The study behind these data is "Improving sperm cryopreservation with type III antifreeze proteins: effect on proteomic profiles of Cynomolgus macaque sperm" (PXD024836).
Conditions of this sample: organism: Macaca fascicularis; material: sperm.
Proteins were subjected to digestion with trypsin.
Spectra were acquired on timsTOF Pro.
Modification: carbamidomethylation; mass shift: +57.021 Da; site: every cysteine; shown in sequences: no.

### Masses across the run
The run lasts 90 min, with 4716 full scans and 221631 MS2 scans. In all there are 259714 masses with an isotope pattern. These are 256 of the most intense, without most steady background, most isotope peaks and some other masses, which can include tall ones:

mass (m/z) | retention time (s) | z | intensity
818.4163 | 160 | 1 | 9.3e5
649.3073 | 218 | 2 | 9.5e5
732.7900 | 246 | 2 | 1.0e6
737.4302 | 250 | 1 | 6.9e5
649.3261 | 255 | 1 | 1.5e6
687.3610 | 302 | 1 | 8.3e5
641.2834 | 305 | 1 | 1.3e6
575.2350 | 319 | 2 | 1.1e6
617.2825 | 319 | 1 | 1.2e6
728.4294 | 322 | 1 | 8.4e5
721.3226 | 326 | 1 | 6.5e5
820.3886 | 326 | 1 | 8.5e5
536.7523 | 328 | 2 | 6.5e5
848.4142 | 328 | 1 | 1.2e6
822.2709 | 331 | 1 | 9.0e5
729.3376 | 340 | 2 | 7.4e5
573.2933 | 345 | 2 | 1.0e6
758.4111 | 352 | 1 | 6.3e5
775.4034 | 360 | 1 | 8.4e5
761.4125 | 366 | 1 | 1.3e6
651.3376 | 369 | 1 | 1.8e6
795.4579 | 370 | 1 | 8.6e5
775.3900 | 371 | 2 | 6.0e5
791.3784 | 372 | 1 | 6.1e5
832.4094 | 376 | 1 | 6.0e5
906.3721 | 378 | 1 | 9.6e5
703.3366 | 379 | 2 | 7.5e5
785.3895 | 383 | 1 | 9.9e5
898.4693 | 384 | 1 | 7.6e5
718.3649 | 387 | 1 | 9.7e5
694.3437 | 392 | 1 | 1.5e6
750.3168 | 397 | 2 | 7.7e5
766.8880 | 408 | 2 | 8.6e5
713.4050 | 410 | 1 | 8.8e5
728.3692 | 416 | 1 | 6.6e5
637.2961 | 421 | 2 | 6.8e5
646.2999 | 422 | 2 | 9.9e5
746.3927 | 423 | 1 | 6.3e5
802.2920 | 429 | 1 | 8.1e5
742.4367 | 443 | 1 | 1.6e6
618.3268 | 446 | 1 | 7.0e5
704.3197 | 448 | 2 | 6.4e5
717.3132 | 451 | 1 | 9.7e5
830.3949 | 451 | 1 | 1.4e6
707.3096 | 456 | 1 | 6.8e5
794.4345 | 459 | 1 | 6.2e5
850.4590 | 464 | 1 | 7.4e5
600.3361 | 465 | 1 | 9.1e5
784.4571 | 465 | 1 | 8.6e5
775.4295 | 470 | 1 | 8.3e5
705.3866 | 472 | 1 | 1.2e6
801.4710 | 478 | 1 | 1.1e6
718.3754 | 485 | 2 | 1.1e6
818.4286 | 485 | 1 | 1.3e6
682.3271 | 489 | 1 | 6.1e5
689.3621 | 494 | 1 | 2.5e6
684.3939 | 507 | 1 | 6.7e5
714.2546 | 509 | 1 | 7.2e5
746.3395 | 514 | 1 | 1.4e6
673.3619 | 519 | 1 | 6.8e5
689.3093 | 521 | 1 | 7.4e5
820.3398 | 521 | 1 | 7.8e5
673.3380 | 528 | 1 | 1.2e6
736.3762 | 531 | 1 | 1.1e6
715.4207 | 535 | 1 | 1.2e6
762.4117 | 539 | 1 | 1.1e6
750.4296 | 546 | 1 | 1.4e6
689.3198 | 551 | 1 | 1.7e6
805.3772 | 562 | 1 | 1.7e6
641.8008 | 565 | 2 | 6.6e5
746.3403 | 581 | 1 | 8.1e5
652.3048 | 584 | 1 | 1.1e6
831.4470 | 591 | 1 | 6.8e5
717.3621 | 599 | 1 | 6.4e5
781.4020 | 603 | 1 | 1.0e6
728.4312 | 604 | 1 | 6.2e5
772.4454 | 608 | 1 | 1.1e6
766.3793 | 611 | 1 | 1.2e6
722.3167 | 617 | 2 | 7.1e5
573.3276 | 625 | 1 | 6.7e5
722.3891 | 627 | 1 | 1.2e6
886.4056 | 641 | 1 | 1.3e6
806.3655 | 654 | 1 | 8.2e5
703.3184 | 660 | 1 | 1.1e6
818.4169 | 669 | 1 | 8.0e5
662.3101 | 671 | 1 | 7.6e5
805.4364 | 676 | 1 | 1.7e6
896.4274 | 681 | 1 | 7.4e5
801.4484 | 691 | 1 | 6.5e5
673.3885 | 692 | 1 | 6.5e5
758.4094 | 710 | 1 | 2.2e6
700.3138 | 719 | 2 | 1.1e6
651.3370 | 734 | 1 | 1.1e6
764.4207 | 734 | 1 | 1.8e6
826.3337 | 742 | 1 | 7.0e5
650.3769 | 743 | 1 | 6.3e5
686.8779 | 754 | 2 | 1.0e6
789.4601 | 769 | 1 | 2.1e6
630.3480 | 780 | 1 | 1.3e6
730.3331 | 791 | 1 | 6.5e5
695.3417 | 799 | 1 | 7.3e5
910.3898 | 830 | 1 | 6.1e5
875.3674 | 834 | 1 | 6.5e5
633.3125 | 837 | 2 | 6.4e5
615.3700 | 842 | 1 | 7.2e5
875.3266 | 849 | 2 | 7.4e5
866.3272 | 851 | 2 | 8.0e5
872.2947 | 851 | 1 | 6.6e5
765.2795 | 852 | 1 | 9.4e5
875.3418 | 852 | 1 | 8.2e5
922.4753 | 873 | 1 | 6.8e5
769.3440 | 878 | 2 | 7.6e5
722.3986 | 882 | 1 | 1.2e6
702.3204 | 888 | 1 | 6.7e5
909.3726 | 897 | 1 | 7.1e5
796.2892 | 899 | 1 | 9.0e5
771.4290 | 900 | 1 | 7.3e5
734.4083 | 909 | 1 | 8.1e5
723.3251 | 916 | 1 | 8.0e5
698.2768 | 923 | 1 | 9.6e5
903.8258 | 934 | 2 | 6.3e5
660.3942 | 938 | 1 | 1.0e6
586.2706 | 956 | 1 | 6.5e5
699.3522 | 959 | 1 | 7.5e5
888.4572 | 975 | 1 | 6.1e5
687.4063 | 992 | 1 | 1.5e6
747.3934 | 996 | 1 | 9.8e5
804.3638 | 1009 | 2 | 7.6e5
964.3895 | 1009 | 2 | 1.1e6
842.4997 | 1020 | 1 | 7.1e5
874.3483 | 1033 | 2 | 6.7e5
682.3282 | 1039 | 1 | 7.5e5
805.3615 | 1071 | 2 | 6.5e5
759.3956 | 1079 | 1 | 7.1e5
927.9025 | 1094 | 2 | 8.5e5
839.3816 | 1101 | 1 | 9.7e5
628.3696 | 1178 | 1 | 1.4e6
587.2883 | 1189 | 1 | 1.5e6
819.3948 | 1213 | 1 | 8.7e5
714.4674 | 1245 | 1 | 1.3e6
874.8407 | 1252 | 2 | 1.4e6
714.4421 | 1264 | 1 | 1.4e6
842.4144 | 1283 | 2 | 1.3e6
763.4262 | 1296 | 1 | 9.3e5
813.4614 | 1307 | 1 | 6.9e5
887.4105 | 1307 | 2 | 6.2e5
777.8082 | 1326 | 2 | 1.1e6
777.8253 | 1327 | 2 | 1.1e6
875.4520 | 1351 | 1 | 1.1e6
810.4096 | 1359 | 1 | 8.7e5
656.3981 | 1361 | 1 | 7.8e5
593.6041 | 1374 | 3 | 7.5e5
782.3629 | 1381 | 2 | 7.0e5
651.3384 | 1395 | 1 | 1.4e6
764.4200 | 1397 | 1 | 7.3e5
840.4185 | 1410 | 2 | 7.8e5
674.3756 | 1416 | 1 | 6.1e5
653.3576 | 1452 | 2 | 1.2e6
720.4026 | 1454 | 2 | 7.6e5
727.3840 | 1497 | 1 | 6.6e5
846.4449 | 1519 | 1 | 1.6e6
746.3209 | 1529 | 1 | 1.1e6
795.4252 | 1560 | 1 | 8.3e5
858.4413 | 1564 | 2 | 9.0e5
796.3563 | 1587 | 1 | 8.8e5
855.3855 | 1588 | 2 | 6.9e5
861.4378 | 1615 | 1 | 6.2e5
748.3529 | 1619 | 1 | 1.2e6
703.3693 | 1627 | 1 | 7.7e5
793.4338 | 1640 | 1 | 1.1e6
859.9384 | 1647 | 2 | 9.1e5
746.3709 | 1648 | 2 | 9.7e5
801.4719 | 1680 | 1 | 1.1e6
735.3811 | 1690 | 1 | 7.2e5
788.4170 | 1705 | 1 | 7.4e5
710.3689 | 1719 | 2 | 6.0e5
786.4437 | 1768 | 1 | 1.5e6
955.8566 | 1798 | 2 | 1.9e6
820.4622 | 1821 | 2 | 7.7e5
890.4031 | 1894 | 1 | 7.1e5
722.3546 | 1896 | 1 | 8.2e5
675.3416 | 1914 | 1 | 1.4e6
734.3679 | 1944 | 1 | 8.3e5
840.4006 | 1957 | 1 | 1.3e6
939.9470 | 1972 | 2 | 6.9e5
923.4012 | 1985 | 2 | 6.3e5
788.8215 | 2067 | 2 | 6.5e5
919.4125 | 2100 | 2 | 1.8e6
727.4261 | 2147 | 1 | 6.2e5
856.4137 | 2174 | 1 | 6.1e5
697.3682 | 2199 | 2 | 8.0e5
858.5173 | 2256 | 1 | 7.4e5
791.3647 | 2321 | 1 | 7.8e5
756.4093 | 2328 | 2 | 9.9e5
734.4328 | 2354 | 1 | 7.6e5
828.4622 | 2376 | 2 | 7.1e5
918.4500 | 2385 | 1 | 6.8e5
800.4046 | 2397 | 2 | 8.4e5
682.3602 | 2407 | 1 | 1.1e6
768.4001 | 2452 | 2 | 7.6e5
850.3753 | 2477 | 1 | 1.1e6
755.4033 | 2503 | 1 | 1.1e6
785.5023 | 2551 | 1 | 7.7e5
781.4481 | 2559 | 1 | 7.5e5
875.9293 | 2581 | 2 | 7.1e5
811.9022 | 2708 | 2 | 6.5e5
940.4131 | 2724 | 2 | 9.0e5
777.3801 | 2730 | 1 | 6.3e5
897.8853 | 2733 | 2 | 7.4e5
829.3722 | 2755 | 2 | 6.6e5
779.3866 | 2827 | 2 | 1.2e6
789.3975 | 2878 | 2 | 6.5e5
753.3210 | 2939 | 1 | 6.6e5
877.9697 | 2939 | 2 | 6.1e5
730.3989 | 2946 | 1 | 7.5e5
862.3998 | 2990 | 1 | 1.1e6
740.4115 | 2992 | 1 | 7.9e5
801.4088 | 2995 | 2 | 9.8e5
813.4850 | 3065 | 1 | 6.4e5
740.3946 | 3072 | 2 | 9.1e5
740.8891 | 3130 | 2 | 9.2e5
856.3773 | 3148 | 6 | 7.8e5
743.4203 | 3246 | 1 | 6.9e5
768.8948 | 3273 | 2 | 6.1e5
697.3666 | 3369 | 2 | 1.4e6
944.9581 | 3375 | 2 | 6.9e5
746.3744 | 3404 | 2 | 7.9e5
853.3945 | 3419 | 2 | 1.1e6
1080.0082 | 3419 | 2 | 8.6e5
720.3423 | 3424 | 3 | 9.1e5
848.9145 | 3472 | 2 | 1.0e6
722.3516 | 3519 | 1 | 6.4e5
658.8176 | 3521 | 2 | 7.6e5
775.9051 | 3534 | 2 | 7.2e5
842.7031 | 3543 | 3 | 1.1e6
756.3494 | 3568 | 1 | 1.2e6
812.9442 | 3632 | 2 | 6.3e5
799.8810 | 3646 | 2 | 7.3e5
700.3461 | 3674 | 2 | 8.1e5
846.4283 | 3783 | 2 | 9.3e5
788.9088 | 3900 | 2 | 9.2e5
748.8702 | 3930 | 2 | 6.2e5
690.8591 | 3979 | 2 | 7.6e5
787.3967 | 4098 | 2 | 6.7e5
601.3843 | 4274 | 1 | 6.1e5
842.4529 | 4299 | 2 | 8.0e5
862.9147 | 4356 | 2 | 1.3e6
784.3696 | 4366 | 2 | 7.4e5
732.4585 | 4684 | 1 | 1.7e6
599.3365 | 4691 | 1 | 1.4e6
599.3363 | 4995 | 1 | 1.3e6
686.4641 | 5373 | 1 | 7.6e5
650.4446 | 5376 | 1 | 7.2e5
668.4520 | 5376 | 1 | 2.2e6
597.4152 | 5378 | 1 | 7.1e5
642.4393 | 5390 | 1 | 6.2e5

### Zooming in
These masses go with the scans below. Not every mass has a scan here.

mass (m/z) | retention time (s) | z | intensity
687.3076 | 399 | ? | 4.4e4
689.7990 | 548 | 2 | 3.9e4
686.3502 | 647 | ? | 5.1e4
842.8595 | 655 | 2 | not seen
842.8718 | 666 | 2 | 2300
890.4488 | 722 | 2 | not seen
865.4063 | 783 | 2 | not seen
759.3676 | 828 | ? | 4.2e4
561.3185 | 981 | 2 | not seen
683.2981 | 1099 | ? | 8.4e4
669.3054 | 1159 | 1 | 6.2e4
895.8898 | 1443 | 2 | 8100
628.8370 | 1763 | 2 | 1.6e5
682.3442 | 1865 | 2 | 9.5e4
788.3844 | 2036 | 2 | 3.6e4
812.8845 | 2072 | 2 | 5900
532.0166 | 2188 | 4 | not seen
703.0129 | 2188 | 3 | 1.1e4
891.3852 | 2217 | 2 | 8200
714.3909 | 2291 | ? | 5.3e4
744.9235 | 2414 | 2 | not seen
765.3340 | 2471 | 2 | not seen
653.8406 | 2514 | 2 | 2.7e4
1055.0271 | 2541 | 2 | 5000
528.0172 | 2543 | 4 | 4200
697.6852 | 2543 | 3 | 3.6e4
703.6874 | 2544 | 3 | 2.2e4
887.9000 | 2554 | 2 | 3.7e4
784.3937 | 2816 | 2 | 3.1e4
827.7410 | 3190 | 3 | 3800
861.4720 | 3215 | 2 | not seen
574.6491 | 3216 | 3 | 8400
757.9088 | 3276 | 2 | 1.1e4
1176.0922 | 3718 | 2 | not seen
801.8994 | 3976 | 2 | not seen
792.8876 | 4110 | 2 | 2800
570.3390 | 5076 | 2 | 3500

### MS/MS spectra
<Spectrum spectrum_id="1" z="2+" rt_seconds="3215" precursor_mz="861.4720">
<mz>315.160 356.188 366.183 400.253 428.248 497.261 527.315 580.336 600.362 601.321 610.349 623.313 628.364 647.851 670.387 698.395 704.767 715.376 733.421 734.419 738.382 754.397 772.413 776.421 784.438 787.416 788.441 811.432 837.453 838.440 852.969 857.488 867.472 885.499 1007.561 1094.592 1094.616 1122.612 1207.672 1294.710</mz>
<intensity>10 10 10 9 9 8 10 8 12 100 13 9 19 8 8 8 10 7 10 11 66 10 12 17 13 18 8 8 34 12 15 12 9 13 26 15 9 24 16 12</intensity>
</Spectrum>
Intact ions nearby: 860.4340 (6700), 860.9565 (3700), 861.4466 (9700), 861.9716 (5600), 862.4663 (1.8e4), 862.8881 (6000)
Fragment assignments:
y5	601.32
y6 +H	738.38
y7 +V	837.45
y9 +GI	1007.56
y10 +S	1094.59
y11 +L	1207.67
y12 +S	1294.71
y12++	647.85
y15++ +SGL	776.42
b4	315.16
b5 +L	428.25
b7 +SL	628.36
b9 +SG	772.41
b10 +I	885.50
b6-H2O	497.26
b7-H2O	610.35
b9-H2O	754.40
b10-H2O	867.47
a5	400.25
prec-NH3++	852.97
Candidates:
1. LGSGLSLSGIVHPELSR (0.35)
2. LGSGLSLSGLVHPELSR (0.30)
3. IGSGLSLSGIVHPELSR (0.30)

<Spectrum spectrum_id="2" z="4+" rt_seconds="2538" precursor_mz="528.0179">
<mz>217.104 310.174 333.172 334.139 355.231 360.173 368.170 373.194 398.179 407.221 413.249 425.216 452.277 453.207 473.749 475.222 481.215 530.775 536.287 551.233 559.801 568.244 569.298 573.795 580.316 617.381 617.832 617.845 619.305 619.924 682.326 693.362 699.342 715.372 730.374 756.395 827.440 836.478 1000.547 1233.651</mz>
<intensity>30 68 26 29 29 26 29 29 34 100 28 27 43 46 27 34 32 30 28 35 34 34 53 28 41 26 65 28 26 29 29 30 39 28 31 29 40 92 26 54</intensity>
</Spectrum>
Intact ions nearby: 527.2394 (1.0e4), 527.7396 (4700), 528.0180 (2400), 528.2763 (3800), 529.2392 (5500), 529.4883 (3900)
Fragment assignments:
y2 +YK	310.17
y3 +P	407.22
y7	836.48
y10 +PHY	1233.65
y13+++ +PYI	536.29
y9-H2O++	559.80
int. PHY	398.18
int. PHYTSL	699.34
Candidates:
1. ELMEPYIPHYTSLKPYK (0.90)

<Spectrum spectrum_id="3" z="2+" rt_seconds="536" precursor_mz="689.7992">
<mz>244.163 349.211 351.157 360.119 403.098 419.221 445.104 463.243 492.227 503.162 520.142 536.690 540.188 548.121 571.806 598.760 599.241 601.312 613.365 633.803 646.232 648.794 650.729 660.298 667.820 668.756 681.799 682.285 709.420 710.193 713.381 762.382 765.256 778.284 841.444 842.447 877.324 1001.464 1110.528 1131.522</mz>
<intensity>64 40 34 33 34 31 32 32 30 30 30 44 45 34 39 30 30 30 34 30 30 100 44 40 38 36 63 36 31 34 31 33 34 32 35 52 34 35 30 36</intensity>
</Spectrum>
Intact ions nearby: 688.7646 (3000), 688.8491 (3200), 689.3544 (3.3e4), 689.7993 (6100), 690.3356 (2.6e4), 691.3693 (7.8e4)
Fragment assignments:
y4	463.24
y6 +LH	713.38
y7 +Q	841.44
y8 +C	1001.46
y8-H2O++	492.23
b3-H2O	360.12
b4-H2O	520.14
Candidates:
1. ETM[+15.9949]CQLHNTTK (0.90)

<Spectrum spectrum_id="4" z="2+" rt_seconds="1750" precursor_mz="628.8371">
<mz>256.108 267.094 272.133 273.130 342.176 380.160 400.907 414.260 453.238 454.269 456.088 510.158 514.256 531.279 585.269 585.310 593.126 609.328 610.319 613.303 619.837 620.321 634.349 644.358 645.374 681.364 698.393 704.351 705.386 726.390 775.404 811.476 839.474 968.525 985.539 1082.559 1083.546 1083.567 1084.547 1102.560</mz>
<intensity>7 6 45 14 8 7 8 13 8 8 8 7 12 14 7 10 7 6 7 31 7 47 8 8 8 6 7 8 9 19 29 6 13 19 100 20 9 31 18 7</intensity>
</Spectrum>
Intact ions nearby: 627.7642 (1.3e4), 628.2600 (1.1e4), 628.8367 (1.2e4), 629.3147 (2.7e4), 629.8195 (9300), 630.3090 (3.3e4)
Fragment assignments:
y4	531.28
y5 +I	644.36
y6 +M	775.40
y8 +PI	985.54
b2 +RD	272.13
b5 +PIM	613.30
b6 +I	726.39
b7 +L	839.47
b9 +QD	1082.56
y4-NH3	514.26
y8-NH3	968.53
y9-NH3	1083.55
a5	585.31
a6	698.39
a7	811.48
prec-H2O++	619.84
prec-NH3++	620.32
Candidates:
1. RDPIMILQDR (0.99)

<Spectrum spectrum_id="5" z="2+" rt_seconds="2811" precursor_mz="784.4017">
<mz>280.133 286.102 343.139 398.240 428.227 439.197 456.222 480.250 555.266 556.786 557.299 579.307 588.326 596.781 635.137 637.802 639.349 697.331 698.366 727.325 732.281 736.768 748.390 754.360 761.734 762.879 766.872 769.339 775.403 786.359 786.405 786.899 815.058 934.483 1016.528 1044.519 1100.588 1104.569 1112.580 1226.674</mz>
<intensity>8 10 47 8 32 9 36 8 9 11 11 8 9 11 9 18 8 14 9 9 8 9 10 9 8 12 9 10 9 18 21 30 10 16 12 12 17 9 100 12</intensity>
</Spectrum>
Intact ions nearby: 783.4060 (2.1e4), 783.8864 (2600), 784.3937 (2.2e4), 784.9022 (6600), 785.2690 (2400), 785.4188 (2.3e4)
Fragment assignments:
y5	588.33
y10	1112.58
b3 +NPM	343.14
b4 +I	456.22
b4-NH3	439.20
prec-H2O++	775.40
Candidates:
1. NPMIPAENIENVVK (0.60)

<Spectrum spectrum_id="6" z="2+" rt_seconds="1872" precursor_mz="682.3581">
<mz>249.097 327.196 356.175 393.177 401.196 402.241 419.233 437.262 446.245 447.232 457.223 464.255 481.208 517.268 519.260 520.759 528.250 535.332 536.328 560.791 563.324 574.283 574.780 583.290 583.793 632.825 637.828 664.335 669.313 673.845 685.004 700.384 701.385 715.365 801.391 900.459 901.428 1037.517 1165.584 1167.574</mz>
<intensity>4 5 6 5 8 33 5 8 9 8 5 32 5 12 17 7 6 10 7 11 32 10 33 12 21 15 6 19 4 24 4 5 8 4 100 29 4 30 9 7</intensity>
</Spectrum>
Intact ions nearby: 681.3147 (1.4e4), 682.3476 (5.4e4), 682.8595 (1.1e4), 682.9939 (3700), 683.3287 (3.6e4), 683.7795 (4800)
Fragment assignments:
y4	402.24
y5 +D	517.27
y6 +F	664.34
y7 +H	801.39
y7++	401.20
y8 +V	900.46
y9 +H	1037.52
y9++	519.26
y10 +Q	1165.58
y10++	583.29
y11++ +V	632.83
b3 +VVQ	327.20
b4 +H	464.26
b5 +V	563.32
b6 +H	700.38
y10-H2O++	574.28
y10-NH3++	574.78
b4-H2O	446.25
b4-NH3	447.23
a5	535.33
prec-NH3++	673.85
Candidates:
1. VVQHVHFDGLGR (0.99)

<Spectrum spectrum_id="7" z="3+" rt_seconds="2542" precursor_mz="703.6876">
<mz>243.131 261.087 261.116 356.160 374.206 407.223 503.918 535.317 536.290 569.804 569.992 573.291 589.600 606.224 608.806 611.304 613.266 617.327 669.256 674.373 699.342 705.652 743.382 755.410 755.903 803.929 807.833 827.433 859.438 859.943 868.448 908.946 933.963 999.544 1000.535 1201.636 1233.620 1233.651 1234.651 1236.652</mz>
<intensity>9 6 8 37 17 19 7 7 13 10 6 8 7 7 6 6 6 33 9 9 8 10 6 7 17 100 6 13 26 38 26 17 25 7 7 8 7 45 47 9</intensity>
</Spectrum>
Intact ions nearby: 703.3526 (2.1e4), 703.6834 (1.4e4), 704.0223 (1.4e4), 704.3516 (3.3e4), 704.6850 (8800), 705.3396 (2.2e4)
Fragment assignments:
y3 +PYK	407.22
y4 +K	535.32
y8	999.54
y10 +PH	1233.65
y10++	617.33
y12++ +YI	755.41
y13++ +P	803.93
y14++ +E	868.45
y15++ +M	933.96
b2 +EL	243.13
y10-NH3++	608.81
y14-H2O++	859.44
y14-NH3++	859.94
b3-H2O	356.16
int. ME	261.09
int. PYI	374.21
int. PHYTSL	699.34
y10 iso1	1234.65
Candidates:
1. ELMEPYIPHYTSLKPYK (0.99)

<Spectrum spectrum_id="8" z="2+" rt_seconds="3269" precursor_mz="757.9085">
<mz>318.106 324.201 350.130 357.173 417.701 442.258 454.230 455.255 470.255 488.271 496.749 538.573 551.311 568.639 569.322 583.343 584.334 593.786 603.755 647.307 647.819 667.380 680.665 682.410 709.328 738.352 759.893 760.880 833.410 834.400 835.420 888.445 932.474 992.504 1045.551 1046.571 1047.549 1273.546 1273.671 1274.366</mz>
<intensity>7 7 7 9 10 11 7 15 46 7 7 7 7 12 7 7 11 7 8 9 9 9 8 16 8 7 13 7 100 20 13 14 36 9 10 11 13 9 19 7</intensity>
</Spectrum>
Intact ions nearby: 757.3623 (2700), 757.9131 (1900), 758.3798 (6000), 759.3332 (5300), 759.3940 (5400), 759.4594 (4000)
Fragment assignments:
y7	833.41
y8 +V	932.47
y9 +I	1045.55
y11 +DI	1273.67
b3 +IQD	357.17
b4 +I	470.26
b5 +I	583.34
b6 +V	682.41
Candidates:
1. IQDIIVPTMDTIR (0.90)

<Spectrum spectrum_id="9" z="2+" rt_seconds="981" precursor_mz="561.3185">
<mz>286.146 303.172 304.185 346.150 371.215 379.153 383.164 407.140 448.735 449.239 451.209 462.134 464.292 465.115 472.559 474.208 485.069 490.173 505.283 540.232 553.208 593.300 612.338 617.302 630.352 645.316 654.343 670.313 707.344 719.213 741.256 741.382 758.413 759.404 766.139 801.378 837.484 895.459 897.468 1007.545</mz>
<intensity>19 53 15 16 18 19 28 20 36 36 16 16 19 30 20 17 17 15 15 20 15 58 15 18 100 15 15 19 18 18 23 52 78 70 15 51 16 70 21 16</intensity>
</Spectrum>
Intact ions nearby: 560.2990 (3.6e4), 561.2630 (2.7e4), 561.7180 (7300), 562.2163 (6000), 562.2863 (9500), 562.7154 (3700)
Fragment assignments:
y2 +QR	303.17
y5 +LVD	630.35
y6 +Q	758.41
y7 +H	895.46
y2-NH3	286.15
y5-H2O	612.34
y6-NH3	741.38
Candidates:
1. ILHQLVDQR (0.95)

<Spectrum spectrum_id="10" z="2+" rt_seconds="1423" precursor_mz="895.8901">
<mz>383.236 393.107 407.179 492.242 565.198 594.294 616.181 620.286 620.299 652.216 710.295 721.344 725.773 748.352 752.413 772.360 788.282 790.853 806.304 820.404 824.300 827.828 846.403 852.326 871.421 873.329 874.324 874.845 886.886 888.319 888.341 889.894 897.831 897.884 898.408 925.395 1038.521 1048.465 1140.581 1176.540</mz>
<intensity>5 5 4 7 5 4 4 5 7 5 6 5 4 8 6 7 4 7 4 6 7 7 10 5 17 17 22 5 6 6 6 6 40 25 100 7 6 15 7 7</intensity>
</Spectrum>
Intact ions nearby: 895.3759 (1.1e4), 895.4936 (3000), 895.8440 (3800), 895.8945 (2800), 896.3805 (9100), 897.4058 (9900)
Fragment assignments:
y6	721.34
y7 +V	820.40
y9 +AF	1038.52
y14++	772.36
b6	652.22
b8 +TA	824.30
prec-H2O++	886.89
Candidates:
1. SCTSESTAFVQAM[+15.9949]VEK (0.90)

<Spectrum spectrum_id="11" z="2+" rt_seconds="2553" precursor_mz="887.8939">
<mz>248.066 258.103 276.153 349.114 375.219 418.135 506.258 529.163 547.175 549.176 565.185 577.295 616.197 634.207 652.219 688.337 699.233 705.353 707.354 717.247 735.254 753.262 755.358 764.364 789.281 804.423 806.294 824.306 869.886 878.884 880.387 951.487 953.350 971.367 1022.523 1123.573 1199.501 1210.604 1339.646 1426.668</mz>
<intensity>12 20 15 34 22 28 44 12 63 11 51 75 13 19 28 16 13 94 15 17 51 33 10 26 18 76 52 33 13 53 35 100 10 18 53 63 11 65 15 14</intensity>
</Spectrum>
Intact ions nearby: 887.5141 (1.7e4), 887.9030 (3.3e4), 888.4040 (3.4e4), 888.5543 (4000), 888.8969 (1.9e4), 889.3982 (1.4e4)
Against scan 10, the neutral mass is about 15.99 Da lighter. The peaks in common include that scan's b6 and b8. Shifted by that mass, divided by the ion's charge: scan 10's y6 to 705.35, y7 to 804.42, y9 to 1022.52, y14++ to 764.36.
Fragment assignments:
y2 +EK	276.15
y3 +V	375.22
y4 +M	506.26
y5 +A	577.30
y6 +Q	705.35
y7 +V	804.42
y8 +F	951.49
y9 +A	1022.52
y10 +T	1123.57
y11 +S	1210.60
y12 +E	1339.65
y13 +S	1426.67
y14++ +T	764.36
b2 +SC	248.07
b3 +T	349.11
b5 +SE	565.19
b6 +S	652.22
b7 +T	753.26
b8 +A	824.31
b9 +F	971.37
y14-H2O++	755.36
b4-H2O	418.14
b5-H2O	547.18
b6-H2O	634.21
b7-H2O	735.25
b8-H2O	806.29
b9-H2O	953.35
prec-H2O++	878.88
Candidates:
1. SCTSESTAFVQAMVEK (0.99)

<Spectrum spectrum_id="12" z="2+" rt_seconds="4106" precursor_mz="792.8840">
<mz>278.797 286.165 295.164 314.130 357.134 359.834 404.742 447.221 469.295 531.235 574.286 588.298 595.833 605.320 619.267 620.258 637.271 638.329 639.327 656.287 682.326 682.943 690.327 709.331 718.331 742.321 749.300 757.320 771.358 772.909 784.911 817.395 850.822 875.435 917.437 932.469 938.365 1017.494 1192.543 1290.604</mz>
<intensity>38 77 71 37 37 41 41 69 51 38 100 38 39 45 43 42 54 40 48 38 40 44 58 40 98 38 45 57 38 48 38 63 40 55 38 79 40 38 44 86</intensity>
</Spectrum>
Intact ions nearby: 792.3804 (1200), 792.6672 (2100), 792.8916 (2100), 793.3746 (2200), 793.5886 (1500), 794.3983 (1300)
Fragment assignments:
y2 +YL	295.16
y6	639.33
b6	619.27
b7 +V	718.33
b8 +V	817.40
b13	1290.60
int. SPYV	447.22
int. PYVVE	588.30
Candidates:
1. DVGSPYVVESTGVYL (0.85)

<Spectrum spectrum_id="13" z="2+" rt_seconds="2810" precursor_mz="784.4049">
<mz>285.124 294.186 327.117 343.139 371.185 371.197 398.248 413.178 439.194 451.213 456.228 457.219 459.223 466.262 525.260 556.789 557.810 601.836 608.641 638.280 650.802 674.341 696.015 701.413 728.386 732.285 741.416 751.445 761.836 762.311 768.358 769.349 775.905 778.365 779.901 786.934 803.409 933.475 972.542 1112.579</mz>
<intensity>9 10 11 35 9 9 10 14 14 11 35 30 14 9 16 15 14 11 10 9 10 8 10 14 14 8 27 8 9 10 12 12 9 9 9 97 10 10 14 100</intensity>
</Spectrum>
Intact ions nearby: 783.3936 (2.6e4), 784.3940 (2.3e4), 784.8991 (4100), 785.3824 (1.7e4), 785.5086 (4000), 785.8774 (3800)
Fragment assignments:
y6	701.41
y10	1112.58
b3 +NPM	343.14
b4 +I	456.23
b4-NH3	439.19
prec-NH3++	775.91
Candidates:
1. NPMIPAENIENVVK (0.60)

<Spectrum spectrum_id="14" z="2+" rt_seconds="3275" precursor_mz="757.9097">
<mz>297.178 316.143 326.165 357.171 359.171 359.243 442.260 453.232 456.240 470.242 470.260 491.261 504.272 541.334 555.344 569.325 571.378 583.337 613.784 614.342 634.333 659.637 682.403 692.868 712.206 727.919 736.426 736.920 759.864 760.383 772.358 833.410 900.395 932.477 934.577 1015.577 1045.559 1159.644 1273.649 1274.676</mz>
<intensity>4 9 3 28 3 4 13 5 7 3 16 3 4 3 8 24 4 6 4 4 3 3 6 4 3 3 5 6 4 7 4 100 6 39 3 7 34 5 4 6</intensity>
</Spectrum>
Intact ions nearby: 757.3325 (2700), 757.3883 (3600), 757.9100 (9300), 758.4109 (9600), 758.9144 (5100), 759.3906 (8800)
The same precursor as scan 8 and at about the same time. Recurring here: that scan's b3, b4, b5, b6, y7, y8 and y9.
Fragment assignments:
y4	504.27
y7 +PTM	833.41
y8 +V	932.48
y9 +I	1045.56
b3 +IQD	357.17
b4 +I	470.26
b5 +I	583.34
b6 +V	682.40
b4-NH3	453.23
a4	442.26
a5	555.34
Candidates:
1. IQDIIVPTMDTIR (0.90)

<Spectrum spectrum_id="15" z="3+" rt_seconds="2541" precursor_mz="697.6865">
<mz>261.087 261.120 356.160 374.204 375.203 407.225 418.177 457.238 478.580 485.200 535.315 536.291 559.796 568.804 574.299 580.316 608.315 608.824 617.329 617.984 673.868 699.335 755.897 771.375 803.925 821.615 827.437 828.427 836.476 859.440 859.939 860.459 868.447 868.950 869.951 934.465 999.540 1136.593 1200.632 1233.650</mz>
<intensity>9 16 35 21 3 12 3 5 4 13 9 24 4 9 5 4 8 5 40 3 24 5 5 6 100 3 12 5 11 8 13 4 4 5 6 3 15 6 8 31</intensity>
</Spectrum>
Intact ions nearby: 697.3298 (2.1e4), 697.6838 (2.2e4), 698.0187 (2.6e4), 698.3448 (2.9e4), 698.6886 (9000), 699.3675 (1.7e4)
Compared with scan 7, this peptide measures about 18.00 Da lighter. The peaks in common include scan 7's y3, y4, y8, y10, y10++, y13++ and y14++.
Fragment assignments:
y3 +PYK	407.23
y4 +K	535.32
y7 +TSL	836.48
y8 +Y	999.54
y9 +H	1136.59
y9++	568.80
y10 +P	1233.65
y10++	617.33
y11++ +I	673.87
y13++ +PY	803.93
y14++ +E	868.45
b3 +[-18.0106]-ELM	356.16
b4 +E	485.20
y9-H2O++	559.80
y14-H2O++	859.44
y14-NH3++	859.94
int. ME	261.09
int. PY	261.12
int. PYI	374.20
int. PYIPH	608.32
int. PHYTSL	699.34
int. PYIPHY	771.38
y14++ iso1	868.95
Candidates:
1. [-18.0106]-ELMEPYIPHYTSLKPYK (0.70)

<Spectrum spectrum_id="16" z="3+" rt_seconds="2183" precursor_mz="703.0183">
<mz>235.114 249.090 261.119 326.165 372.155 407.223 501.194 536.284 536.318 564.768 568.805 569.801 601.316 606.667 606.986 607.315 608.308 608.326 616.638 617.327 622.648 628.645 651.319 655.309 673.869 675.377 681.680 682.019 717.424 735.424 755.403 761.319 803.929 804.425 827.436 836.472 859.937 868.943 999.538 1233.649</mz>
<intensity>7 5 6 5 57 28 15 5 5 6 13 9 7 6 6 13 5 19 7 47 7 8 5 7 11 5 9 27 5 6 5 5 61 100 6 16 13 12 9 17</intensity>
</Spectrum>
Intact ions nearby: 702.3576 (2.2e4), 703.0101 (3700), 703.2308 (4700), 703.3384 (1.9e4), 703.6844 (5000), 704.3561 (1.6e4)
Compared with scan 7, this peptide measures about 2.01 Da lighter. Recurring here: scan 7's y3, y8, y10, y10++, y12++ and y13++.
Fragment assignments:
y3 +PYK	407.22
y6 +SLK	735.42
y7 +T	836.47
y8 +Y	999.54
y9++ +H	568.81
y10 +P	1233.65
y10++	617.33
y11++ +I	673.87
y12++ +Y	755.40
y13++ +P	803.93
b3 +[-18.0106]-ELM[+15.9949]	372.16
b4 +E	501.19
b6 +PY	761.32
y6-H2O	717.42
y10-H2O++	608.33
y14-NH3++	859.94
prec-CH4SO+++	681.68
int. PH	235.11
int. PY	261.12
int. PYIPH	608.31
y13++ iso1	804.43
Candidates:
1. [-18.0106]-ELM[+15.9949]EPYIPHYTSLKPYK (0.75)

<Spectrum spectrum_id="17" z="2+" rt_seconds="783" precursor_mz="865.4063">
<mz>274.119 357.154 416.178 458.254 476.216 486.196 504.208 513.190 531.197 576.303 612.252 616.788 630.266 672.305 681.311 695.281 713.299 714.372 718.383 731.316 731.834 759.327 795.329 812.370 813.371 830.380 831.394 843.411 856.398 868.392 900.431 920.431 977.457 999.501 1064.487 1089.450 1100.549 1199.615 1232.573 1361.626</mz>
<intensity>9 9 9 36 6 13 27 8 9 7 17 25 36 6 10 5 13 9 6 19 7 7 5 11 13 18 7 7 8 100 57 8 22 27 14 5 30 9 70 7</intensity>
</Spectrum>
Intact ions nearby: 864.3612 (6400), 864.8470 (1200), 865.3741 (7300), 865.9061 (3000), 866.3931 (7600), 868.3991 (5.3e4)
Fragment assignments:
y4	458.25
y6 +QQ	714.37
y7 +E	843.41
y8 +G	900.43
y9 +V	999.50
y10 +T	1100.55
y11 +V	1199.62
b4	416.18
b5 +D	531.20
b6 +V	630.27
b7 +T	731.32
b8 +V	830.38
b5-H2O	513.19
b6-H2O	612.25
b7-H2O	713.30
b8-H2O	812.37
prec-H2O++	856.40
Candidates:
1. GEQTDVTVGEQQPVDK (0.99)

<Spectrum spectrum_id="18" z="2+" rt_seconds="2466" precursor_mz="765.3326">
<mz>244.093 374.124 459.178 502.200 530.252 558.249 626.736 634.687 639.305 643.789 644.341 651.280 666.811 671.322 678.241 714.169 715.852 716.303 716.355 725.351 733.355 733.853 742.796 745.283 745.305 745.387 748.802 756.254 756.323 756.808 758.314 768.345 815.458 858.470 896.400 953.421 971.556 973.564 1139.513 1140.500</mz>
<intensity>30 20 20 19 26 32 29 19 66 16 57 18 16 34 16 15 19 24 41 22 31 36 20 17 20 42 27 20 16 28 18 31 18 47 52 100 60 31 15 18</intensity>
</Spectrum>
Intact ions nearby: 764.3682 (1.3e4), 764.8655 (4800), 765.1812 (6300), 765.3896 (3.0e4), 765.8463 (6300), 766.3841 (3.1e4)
Fragment assignments:
y5	639.31
y6 +E	768.35
y7 +Q	896.40
y8 +G	953.42
y9 +W	1139.51
y10++ +F	643.79
b2 +DQ	244.09
b6-NH3	745.28
prec-H2O++	756.32
prec-NH3++	756.81
Candidates:
1. DQFWGQETSFER (0.99)

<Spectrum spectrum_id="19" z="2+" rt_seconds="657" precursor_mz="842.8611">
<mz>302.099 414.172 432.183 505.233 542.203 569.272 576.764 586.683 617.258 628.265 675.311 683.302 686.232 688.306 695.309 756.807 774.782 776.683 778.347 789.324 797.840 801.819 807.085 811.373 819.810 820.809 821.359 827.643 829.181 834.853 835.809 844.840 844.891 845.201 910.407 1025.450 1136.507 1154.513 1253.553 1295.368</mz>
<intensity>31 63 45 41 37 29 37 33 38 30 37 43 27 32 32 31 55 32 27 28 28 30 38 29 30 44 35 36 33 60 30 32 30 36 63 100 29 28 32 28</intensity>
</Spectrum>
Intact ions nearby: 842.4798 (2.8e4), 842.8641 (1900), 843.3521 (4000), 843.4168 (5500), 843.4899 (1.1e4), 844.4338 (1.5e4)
Fragment assignments:
y5	695.31
y7 +SQ	910.41
y9++ +QN	576.76
y10 +T	1253.55
b4	432.18
y11-NH3++	675.31
b4-H2O	414.17
Candidates:
1. GTCITQNSQQCM[+15.9949]LK (0.30)

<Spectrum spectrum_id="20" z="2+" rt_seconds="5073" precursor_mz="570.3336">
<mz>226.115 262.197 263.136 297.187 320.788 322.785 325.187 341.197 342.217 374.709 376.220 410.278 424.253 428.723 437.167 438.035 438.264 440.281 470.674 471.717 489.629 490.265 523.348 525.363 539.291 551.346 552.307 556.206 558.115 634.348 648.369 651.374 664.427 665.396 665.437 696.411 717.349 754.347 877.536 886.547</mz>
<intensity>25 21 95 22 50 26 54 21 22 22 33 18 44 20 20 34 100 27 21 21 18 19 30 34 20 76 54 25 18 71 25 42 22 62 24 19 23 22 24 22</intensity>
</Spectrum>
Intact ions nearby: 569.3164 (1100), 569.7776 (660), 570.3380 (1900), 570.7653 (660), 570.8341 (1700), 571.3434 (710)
Fragment assignments:
y2 +PF	263.14
y3 +L	376.22
b4	424.25
b5 +Q	552.31
b6 +V	651.37
b8 +LL	877.54
b6-NH3	634.35
int. PQVL	438.26
int. PQVLL	551.35
Candidates:
1. LNVPQVLLPF (0.85)

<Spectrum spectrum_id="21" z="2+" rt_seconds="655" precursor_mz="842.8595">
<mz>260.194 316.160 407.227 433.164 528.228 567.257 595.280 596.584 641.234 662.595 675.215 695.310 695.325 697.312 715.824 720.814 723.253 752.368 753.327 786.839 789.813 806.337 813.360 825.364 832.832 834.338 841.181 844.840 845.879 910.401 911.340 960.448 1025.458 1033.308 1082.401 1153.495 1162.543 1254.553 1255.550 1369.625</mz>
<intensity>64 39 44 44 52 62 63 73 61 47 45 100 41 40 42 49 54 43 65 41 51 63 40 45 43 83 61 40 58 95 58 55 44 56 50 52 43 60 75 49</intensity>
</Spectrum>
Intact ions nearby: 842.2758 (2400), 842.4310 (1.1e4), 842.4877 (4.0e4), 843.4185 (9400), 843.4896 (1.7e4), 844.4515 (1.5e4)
Fragment assignments:
y2 +LK	260.19
y3 +M[+15.9949]	407.23
y4 +C	567.26
y5 +Q	695.31
y7 +SQ	910.40
y6-NH3	806.34
y8-CH4SO	960.45
Candidates:
1. GTCITQNSQQCM[+15.9949]LK (0.60)

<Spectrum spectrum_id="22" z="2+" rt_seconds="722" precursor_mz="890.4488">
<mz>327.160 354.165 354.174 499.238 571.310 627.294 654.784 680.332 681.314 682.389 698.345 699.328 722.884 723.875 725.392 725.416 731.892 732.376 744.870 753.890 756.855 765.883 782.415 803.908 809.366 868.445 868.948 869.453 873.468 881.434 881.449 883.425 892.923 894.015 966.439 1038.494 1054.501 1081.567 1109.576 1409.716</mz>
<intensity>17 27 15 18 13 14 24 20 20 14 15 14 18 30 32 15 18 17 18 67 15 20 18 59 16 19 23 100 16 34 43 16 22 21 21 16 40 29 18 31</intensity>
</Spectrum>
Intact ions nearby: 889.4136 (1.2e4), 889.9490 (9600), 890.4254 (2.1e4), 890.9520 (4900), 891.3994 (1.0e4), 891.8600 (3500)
Fragment assignments:
b4-H2O	354.17
prec-H2O++	881.45
Candidates:
1. EGKGTHELRPDTVGQR (0.20)
2. TPKGETAPGGGTARVDHK isolated at M+1 (0.15)

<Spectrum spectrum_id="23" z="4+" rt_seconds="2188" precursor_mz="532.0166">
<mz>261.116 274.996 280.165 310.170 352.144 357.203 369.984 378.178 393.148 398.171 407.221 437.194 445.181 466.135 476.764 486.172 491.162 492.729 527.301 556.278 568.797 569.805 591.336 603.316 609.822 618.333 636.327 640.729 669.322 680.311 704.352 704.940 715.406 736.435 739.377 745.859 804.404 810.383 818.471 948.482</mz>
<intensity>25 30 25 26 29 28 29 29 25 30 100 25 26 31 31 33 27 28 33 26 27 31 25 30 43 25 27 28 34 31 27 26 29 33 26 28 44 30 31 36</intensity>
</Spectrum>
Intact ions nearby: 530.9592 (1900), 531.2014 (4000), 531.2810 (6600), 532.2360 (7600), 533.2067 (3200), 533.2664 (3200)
Fragment assignments:
y2 +YK	310.17
y3 +P	407.22
y7-H2O	818.47
Candidates:
1. ELM[+15.9949]EPYIPHYTSLKPYK (0.60)

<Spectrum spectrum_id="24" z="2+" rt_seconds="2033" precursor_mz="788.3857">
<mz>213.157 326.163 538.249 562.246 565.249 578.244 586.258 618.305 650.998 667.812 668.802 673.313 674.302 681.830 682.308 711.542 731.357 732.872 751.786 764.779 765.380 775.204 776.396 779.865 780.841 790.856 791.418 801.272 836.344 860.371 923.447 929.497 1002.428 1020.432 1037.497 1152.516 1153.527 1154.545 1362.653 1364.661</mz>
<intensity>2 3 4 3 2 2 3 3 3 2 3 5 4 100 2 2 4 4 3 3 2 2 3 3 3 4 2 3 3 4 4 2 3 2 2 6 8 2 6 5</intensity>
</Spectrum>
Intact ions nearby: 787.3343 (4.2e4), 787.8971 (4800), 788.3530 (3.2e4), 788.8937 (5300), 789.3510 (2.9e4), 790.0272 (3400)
Fragment assignments:
y5	618.31
y7 +SA	776.40
y8 +F	923.45
y9 +N	1037.50
y10 +N[+0.9840]	1152.52
y12 +PL	1362.65
y12++	681.83
y13++ +V	731.36
y12-NH3++	673.31
prec-NH3++	779.87
y10 iso1	1153.53
Candidates:
1. NVPLN[+0.9840]NFSADQVTR (0.85)

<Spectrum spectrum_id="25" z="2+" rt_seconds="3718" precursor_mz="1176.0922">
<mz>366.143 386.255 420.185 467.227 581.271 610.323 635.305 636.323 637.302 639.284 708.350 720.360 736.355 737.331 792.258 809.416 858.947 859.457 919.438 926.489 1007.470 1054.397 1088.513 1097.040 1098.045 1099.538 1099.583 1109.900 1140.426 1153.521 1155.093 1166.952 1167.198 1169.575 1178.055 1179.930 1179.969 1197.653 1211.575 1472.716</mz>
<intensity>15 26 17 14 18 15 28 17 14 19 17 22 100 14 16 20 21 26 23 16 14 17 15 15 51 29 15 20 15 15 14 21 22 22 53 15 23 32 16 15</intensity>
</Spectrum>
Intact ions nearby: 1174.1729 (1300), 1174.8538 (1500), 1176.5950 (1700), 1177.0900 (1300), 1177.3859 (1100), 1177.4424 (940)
Fragment assignments:
y9	926.49
y12 +GTL	1197.65
y17++	858.95
y21++	1098.05
b6	635.31
b7 +T	736.36
b12	1211.58
y8-H2O	809.42
Candidates:
1. GVPAFYTPTGYGTLVQEGGAPIR (0.45)

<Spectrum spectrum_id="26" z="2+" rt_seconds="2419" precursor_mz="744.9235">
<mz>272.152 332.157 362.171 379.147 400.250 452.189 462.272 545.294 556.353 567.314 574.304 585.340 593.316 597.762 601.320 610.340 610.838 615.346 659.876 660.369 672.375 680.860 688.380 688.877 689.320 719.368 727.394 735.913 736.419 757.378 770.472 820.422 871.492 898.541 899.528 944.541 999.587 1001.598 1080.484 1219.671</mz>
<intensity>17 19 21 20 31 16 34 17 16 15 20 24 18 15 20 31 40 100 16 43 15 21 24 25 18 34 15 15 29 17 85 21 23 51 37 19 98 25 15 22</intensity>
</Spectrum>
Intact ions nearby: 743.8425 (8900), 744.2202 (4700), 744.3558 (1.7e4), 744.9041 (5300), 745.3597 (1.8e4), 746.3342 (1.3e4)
Fragment assignments:
y4	400.25
y5 +R	556.35
y8 +QTL	898.54
y9 +T	999.59
y11 +GY	1219.67
y11++	610.34
y12++ +V	659.88
y13++ +G	688.38
b7	719.37
b8 +T	820.42
prec-NH3++	736.42
y11++ iso1	610.84
y13++ iso1	688.88
Candidates:
1. IGVGYTQTLRPGVK (0.99)

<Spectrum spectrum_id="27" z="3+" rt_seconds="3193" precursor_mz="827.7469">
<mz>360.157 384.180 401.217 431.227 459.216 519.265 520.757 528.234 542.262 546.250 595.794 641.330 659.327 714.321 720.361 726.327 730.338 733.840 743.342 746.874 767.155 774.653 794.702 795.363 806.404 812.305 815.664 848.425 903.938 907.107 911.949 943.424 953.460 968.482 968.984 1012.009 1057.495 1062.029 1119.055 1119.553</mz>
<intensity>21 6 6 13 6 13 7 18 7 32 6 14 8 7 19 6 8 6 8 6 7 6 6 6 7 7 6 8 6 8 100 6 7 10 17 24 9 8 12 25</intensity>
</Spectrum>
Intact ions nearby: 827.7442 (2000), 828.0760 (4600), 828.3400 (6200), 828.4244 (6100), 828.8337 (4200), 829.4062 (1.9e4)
Fragment assignments:
y6	720.36
y15++	806.40
y17++ +PN	911.95
y18++ +L	968.48
y19++ +S	1012.01
y21++ +DV	1119.06
b3 +MID	360.16
b5 +VS	546.25
y7-H2O++	401.22
y14-H2O++	746.87
b6-H2O	641.33
b9-H2O	953.46
y18++ iso1	968.98
y21++ iso1	1119.55
Candidates:
1. MIDVSLPNTAPTTSPHVPEFTAR (0.90)

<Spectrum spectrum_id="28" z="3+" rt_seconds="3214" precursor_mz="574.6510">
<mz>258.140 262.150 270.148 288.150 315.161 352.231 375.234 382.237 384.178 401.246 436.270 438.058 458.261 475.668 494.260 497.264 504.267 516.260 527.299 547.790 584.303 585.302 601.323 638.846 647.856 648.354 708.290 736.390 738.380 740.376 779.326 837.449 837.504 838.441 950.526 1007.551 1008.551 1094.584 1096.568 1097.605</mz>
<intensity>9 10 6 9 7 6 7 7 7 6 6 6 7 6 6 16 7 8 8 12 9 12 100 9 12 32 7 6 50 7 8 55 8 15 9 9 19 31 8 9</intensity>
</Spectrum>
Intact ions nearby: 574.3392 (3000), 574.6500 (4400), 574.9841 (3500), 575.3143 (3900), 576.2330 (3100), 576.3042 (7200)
Fragment assignments:
y2 +SR	262.15
y3 +L	375.23
y4 +E	504.27
y5 +P	601.32
y6 +H	738.38
y7 +V	837.45
y8 +I	950.53
y9 +G	1007.55
y10 +S	1094.58
y10++	547.79
y12++ +SL	647.86
b3 +LGS	258.14
b4 +G	315.16
y5-NH3	584.30
y12-H2O++	638.85
b6-H2O	497.26
int. SLS	288.15
Candidates:
1. LGSGLSLSGIVHPELSR (0.35)
2. LGSGLSLSGLVHPELSR (0.30)
3. IGSGLSLSGIVHPELSR (0.30)

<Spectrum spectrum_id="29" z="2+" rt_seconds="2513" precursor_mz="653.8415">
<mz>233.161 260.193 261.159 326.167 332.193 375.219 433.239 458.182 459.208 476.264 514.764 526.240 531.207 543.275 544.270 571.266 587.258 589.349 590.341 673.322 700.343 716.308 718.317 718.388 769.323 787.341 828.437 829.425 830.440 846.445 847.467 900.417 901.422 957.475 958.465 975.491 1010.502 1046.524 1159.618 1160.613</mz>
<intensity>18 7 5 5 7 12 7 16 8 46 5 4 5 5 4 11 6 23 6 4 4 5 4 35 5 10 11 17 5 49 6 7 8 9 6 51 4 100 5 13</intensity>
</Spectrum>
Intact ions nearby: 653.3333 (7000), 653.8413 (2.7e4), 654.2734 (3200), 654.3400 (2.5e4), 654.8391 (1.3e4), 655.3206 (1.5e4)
Fragment assignments:
y2 +LK	260.19
y3 +D	375.22
y4 +T	476.26
y5 +I	589.35
y6 +E	718.39
y7 +Q	846.45
y8 +E	975.49
y9 +A	1046.52
y10 +L	1159.62
b2 +FL	261.16
b3 +A	332.19
y7-H2O	828.44
y7-NH3	829.43
y8-H2O	957.48
y8-NH3	958.47
y9-H2O++	514.76
a2	233.16
int. AEQE	458.18
Candidates:
1. FLAEQEITDLK (0.99)

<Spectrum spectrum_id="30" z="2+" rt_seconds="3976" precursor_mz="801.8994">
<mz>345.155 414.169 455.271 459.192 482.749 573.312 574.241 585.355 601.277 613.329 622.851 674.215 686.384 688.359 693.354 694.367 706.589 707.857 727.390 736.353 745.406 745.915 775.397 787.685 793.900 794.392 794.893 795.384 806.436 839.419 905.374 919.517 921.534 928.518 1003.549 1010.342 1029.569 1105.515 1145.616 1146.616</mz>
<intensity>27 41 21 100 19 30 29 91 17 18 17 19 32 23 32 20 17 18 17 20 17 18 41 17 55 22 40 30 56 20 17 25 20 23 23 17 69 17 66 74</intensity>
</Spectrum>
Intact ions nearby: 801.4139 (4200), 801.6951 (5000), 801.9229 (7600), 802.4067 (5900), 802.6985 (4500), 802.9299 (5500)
Fragment assignments:
y5	585.36
y8 +ELT	928.52
y9 +T	1029.57
b4	574.24
y12-H2O++	736.35
Candidates:
1. LCNWTELTPEVLK (0.25)

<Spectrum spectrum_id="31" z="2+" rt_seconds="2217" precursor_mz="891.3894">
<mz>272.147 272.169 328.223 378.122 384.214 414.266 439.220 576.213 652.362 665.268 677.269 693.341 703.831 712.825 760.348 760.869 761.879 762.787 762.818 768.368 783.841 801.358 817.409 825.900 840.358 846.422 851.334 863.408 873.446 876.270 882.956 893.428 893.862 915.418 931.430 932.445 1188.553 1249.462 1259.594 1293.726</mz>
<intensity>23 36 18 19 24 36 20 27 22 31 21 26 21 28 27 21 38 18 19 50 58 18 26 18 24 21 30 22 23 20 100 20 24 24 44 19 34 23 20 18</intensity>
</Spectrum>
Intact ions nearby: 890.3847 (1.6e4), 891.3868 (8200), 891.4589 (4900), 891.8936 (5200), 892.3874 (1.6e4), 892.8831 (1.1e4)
Fragment assignments:
y4	414.27
y7 +GHC	768.37
y8 +Y	931.43
y10 +AW	1188.55
y11 +A	1259.59
y12++ +F	703.83
y13++ +C	783.84
b6	665.27
b7 +W	851.33
b5-H2O	576.21
Candidates:
1. SQCFAAWYGHCPGLK (0.99)

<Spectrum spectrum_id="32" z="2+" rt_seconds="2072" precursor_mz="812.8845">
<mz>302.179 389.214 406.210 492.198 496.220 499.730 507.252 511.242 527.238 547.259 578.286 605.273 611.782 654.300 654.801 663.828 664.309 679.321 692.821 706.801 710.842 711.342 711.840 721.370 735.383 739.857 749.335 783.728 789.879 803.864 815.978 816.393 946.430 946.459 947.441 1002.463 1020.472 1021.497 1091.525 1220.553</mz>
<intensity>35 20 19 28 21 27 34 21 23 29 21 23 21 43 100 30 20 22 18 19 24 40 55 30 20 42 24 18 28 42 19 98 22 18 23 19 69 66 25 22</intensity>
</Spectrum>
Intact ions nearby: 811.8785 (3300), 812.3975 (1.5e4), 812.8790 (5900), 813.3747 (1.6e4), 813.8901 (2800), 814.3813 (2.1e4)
Fragment assignments:
y4	507.25
y5 +A	578.29
y7 +HT	816.39
y9 +GF	1020.47
y10 +A	1091.53
y11 +E	1220.55
y12++ +S	654.30
y13++ +L	710.84
b9	946.43
y9-H2O	1002.46
prec-H2O++	803.86
y13++ iso1	711.34
y13++ iso2	711.84
b9 iso1	947.44
Candidates:
1. FGLSEAGFHTACVTK (0.99)

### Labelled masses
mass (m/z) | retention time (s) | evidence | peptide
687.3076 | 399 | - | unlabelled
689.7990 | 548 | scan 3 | ETM[+15.9949]CQLHNTTK
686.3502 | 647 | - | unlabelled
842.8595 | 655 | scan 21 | GTCITQNSQQCM[+15.9949]LK (uncertain)
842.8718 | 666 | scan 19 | GTCITQNSQQCM[+15.9949]LK (only a guess)
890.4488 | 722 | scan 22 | EGKGTHELRPDTVGQR (only a guess)
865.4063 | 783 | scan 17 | GEQTDVTVGEQQPVDK
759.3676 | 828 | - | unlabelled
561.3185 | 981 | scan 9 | ILHQLVDQR
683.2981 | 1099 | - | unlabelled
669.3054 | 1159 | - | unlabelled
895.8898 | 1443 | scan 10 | SCTSESTAFVQAM[+15.9949]VEK
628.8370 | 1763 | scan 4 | RDPIMILQDR
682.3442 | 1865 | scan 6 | VVQHVHFDGLGR
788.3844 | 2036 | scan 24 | NVPLN[+0.9840]NFSADQVTR
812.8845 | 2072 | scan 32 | FGLSEAGFHTACVTK
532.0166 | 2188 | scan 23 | ELM[+15.9949]EPYIPHYTSLKPYK (uncertain)
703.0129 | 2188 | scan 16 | [-18.0106]-ELM[+15.9949]EPYIPHYTSLKPYK (uncertain)
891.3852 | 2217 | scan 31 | SQCFAAWYGHCPGLK
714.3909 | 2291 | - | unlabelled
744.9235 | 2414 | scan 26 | IGVGYTQTLRPGVK
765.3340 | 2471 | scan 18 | DQFWGQETSFER
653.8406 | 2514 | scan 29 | FLAEQEITDLK
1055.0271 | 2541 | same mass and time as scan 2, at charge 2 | ELMEPYIPHYTSLKPYK
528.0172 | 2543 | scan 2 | ELMEPYIPHYTSLKPYK
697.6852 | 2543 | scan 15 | [-18.0106]-ELMEPYIPHYTSLKPYK (uncertain)
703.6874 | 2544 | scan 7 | ELMEPYIPHYTSLKPYK
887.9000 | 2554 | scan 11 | SCTSESTAFVQAMVEK
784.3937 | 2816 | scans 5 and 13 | NPMIPAENIENVVK (uncertain)
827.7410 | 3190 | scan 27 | MIDVSLPNTAPTTSPHVPEFTAR
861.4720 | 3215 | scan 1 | LGSGLSLSGIVHPELSR (I or L uncertain)
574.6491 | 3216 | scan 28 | LGSGLSLSGIVHPELSR (I or L uncertain)
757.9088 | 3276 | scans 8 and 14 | IQDIIVPTMDTIR
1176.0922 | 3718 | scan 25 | GVPAFYTPTGYGTLVQEGGAPIR (only a guess)
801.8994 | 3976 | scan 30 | LCNWTELTPEVLK (only a guess)
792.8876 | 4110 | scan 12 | DVGSPYVVESTGVYL
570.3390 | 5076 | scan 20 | LNVPQVLLPF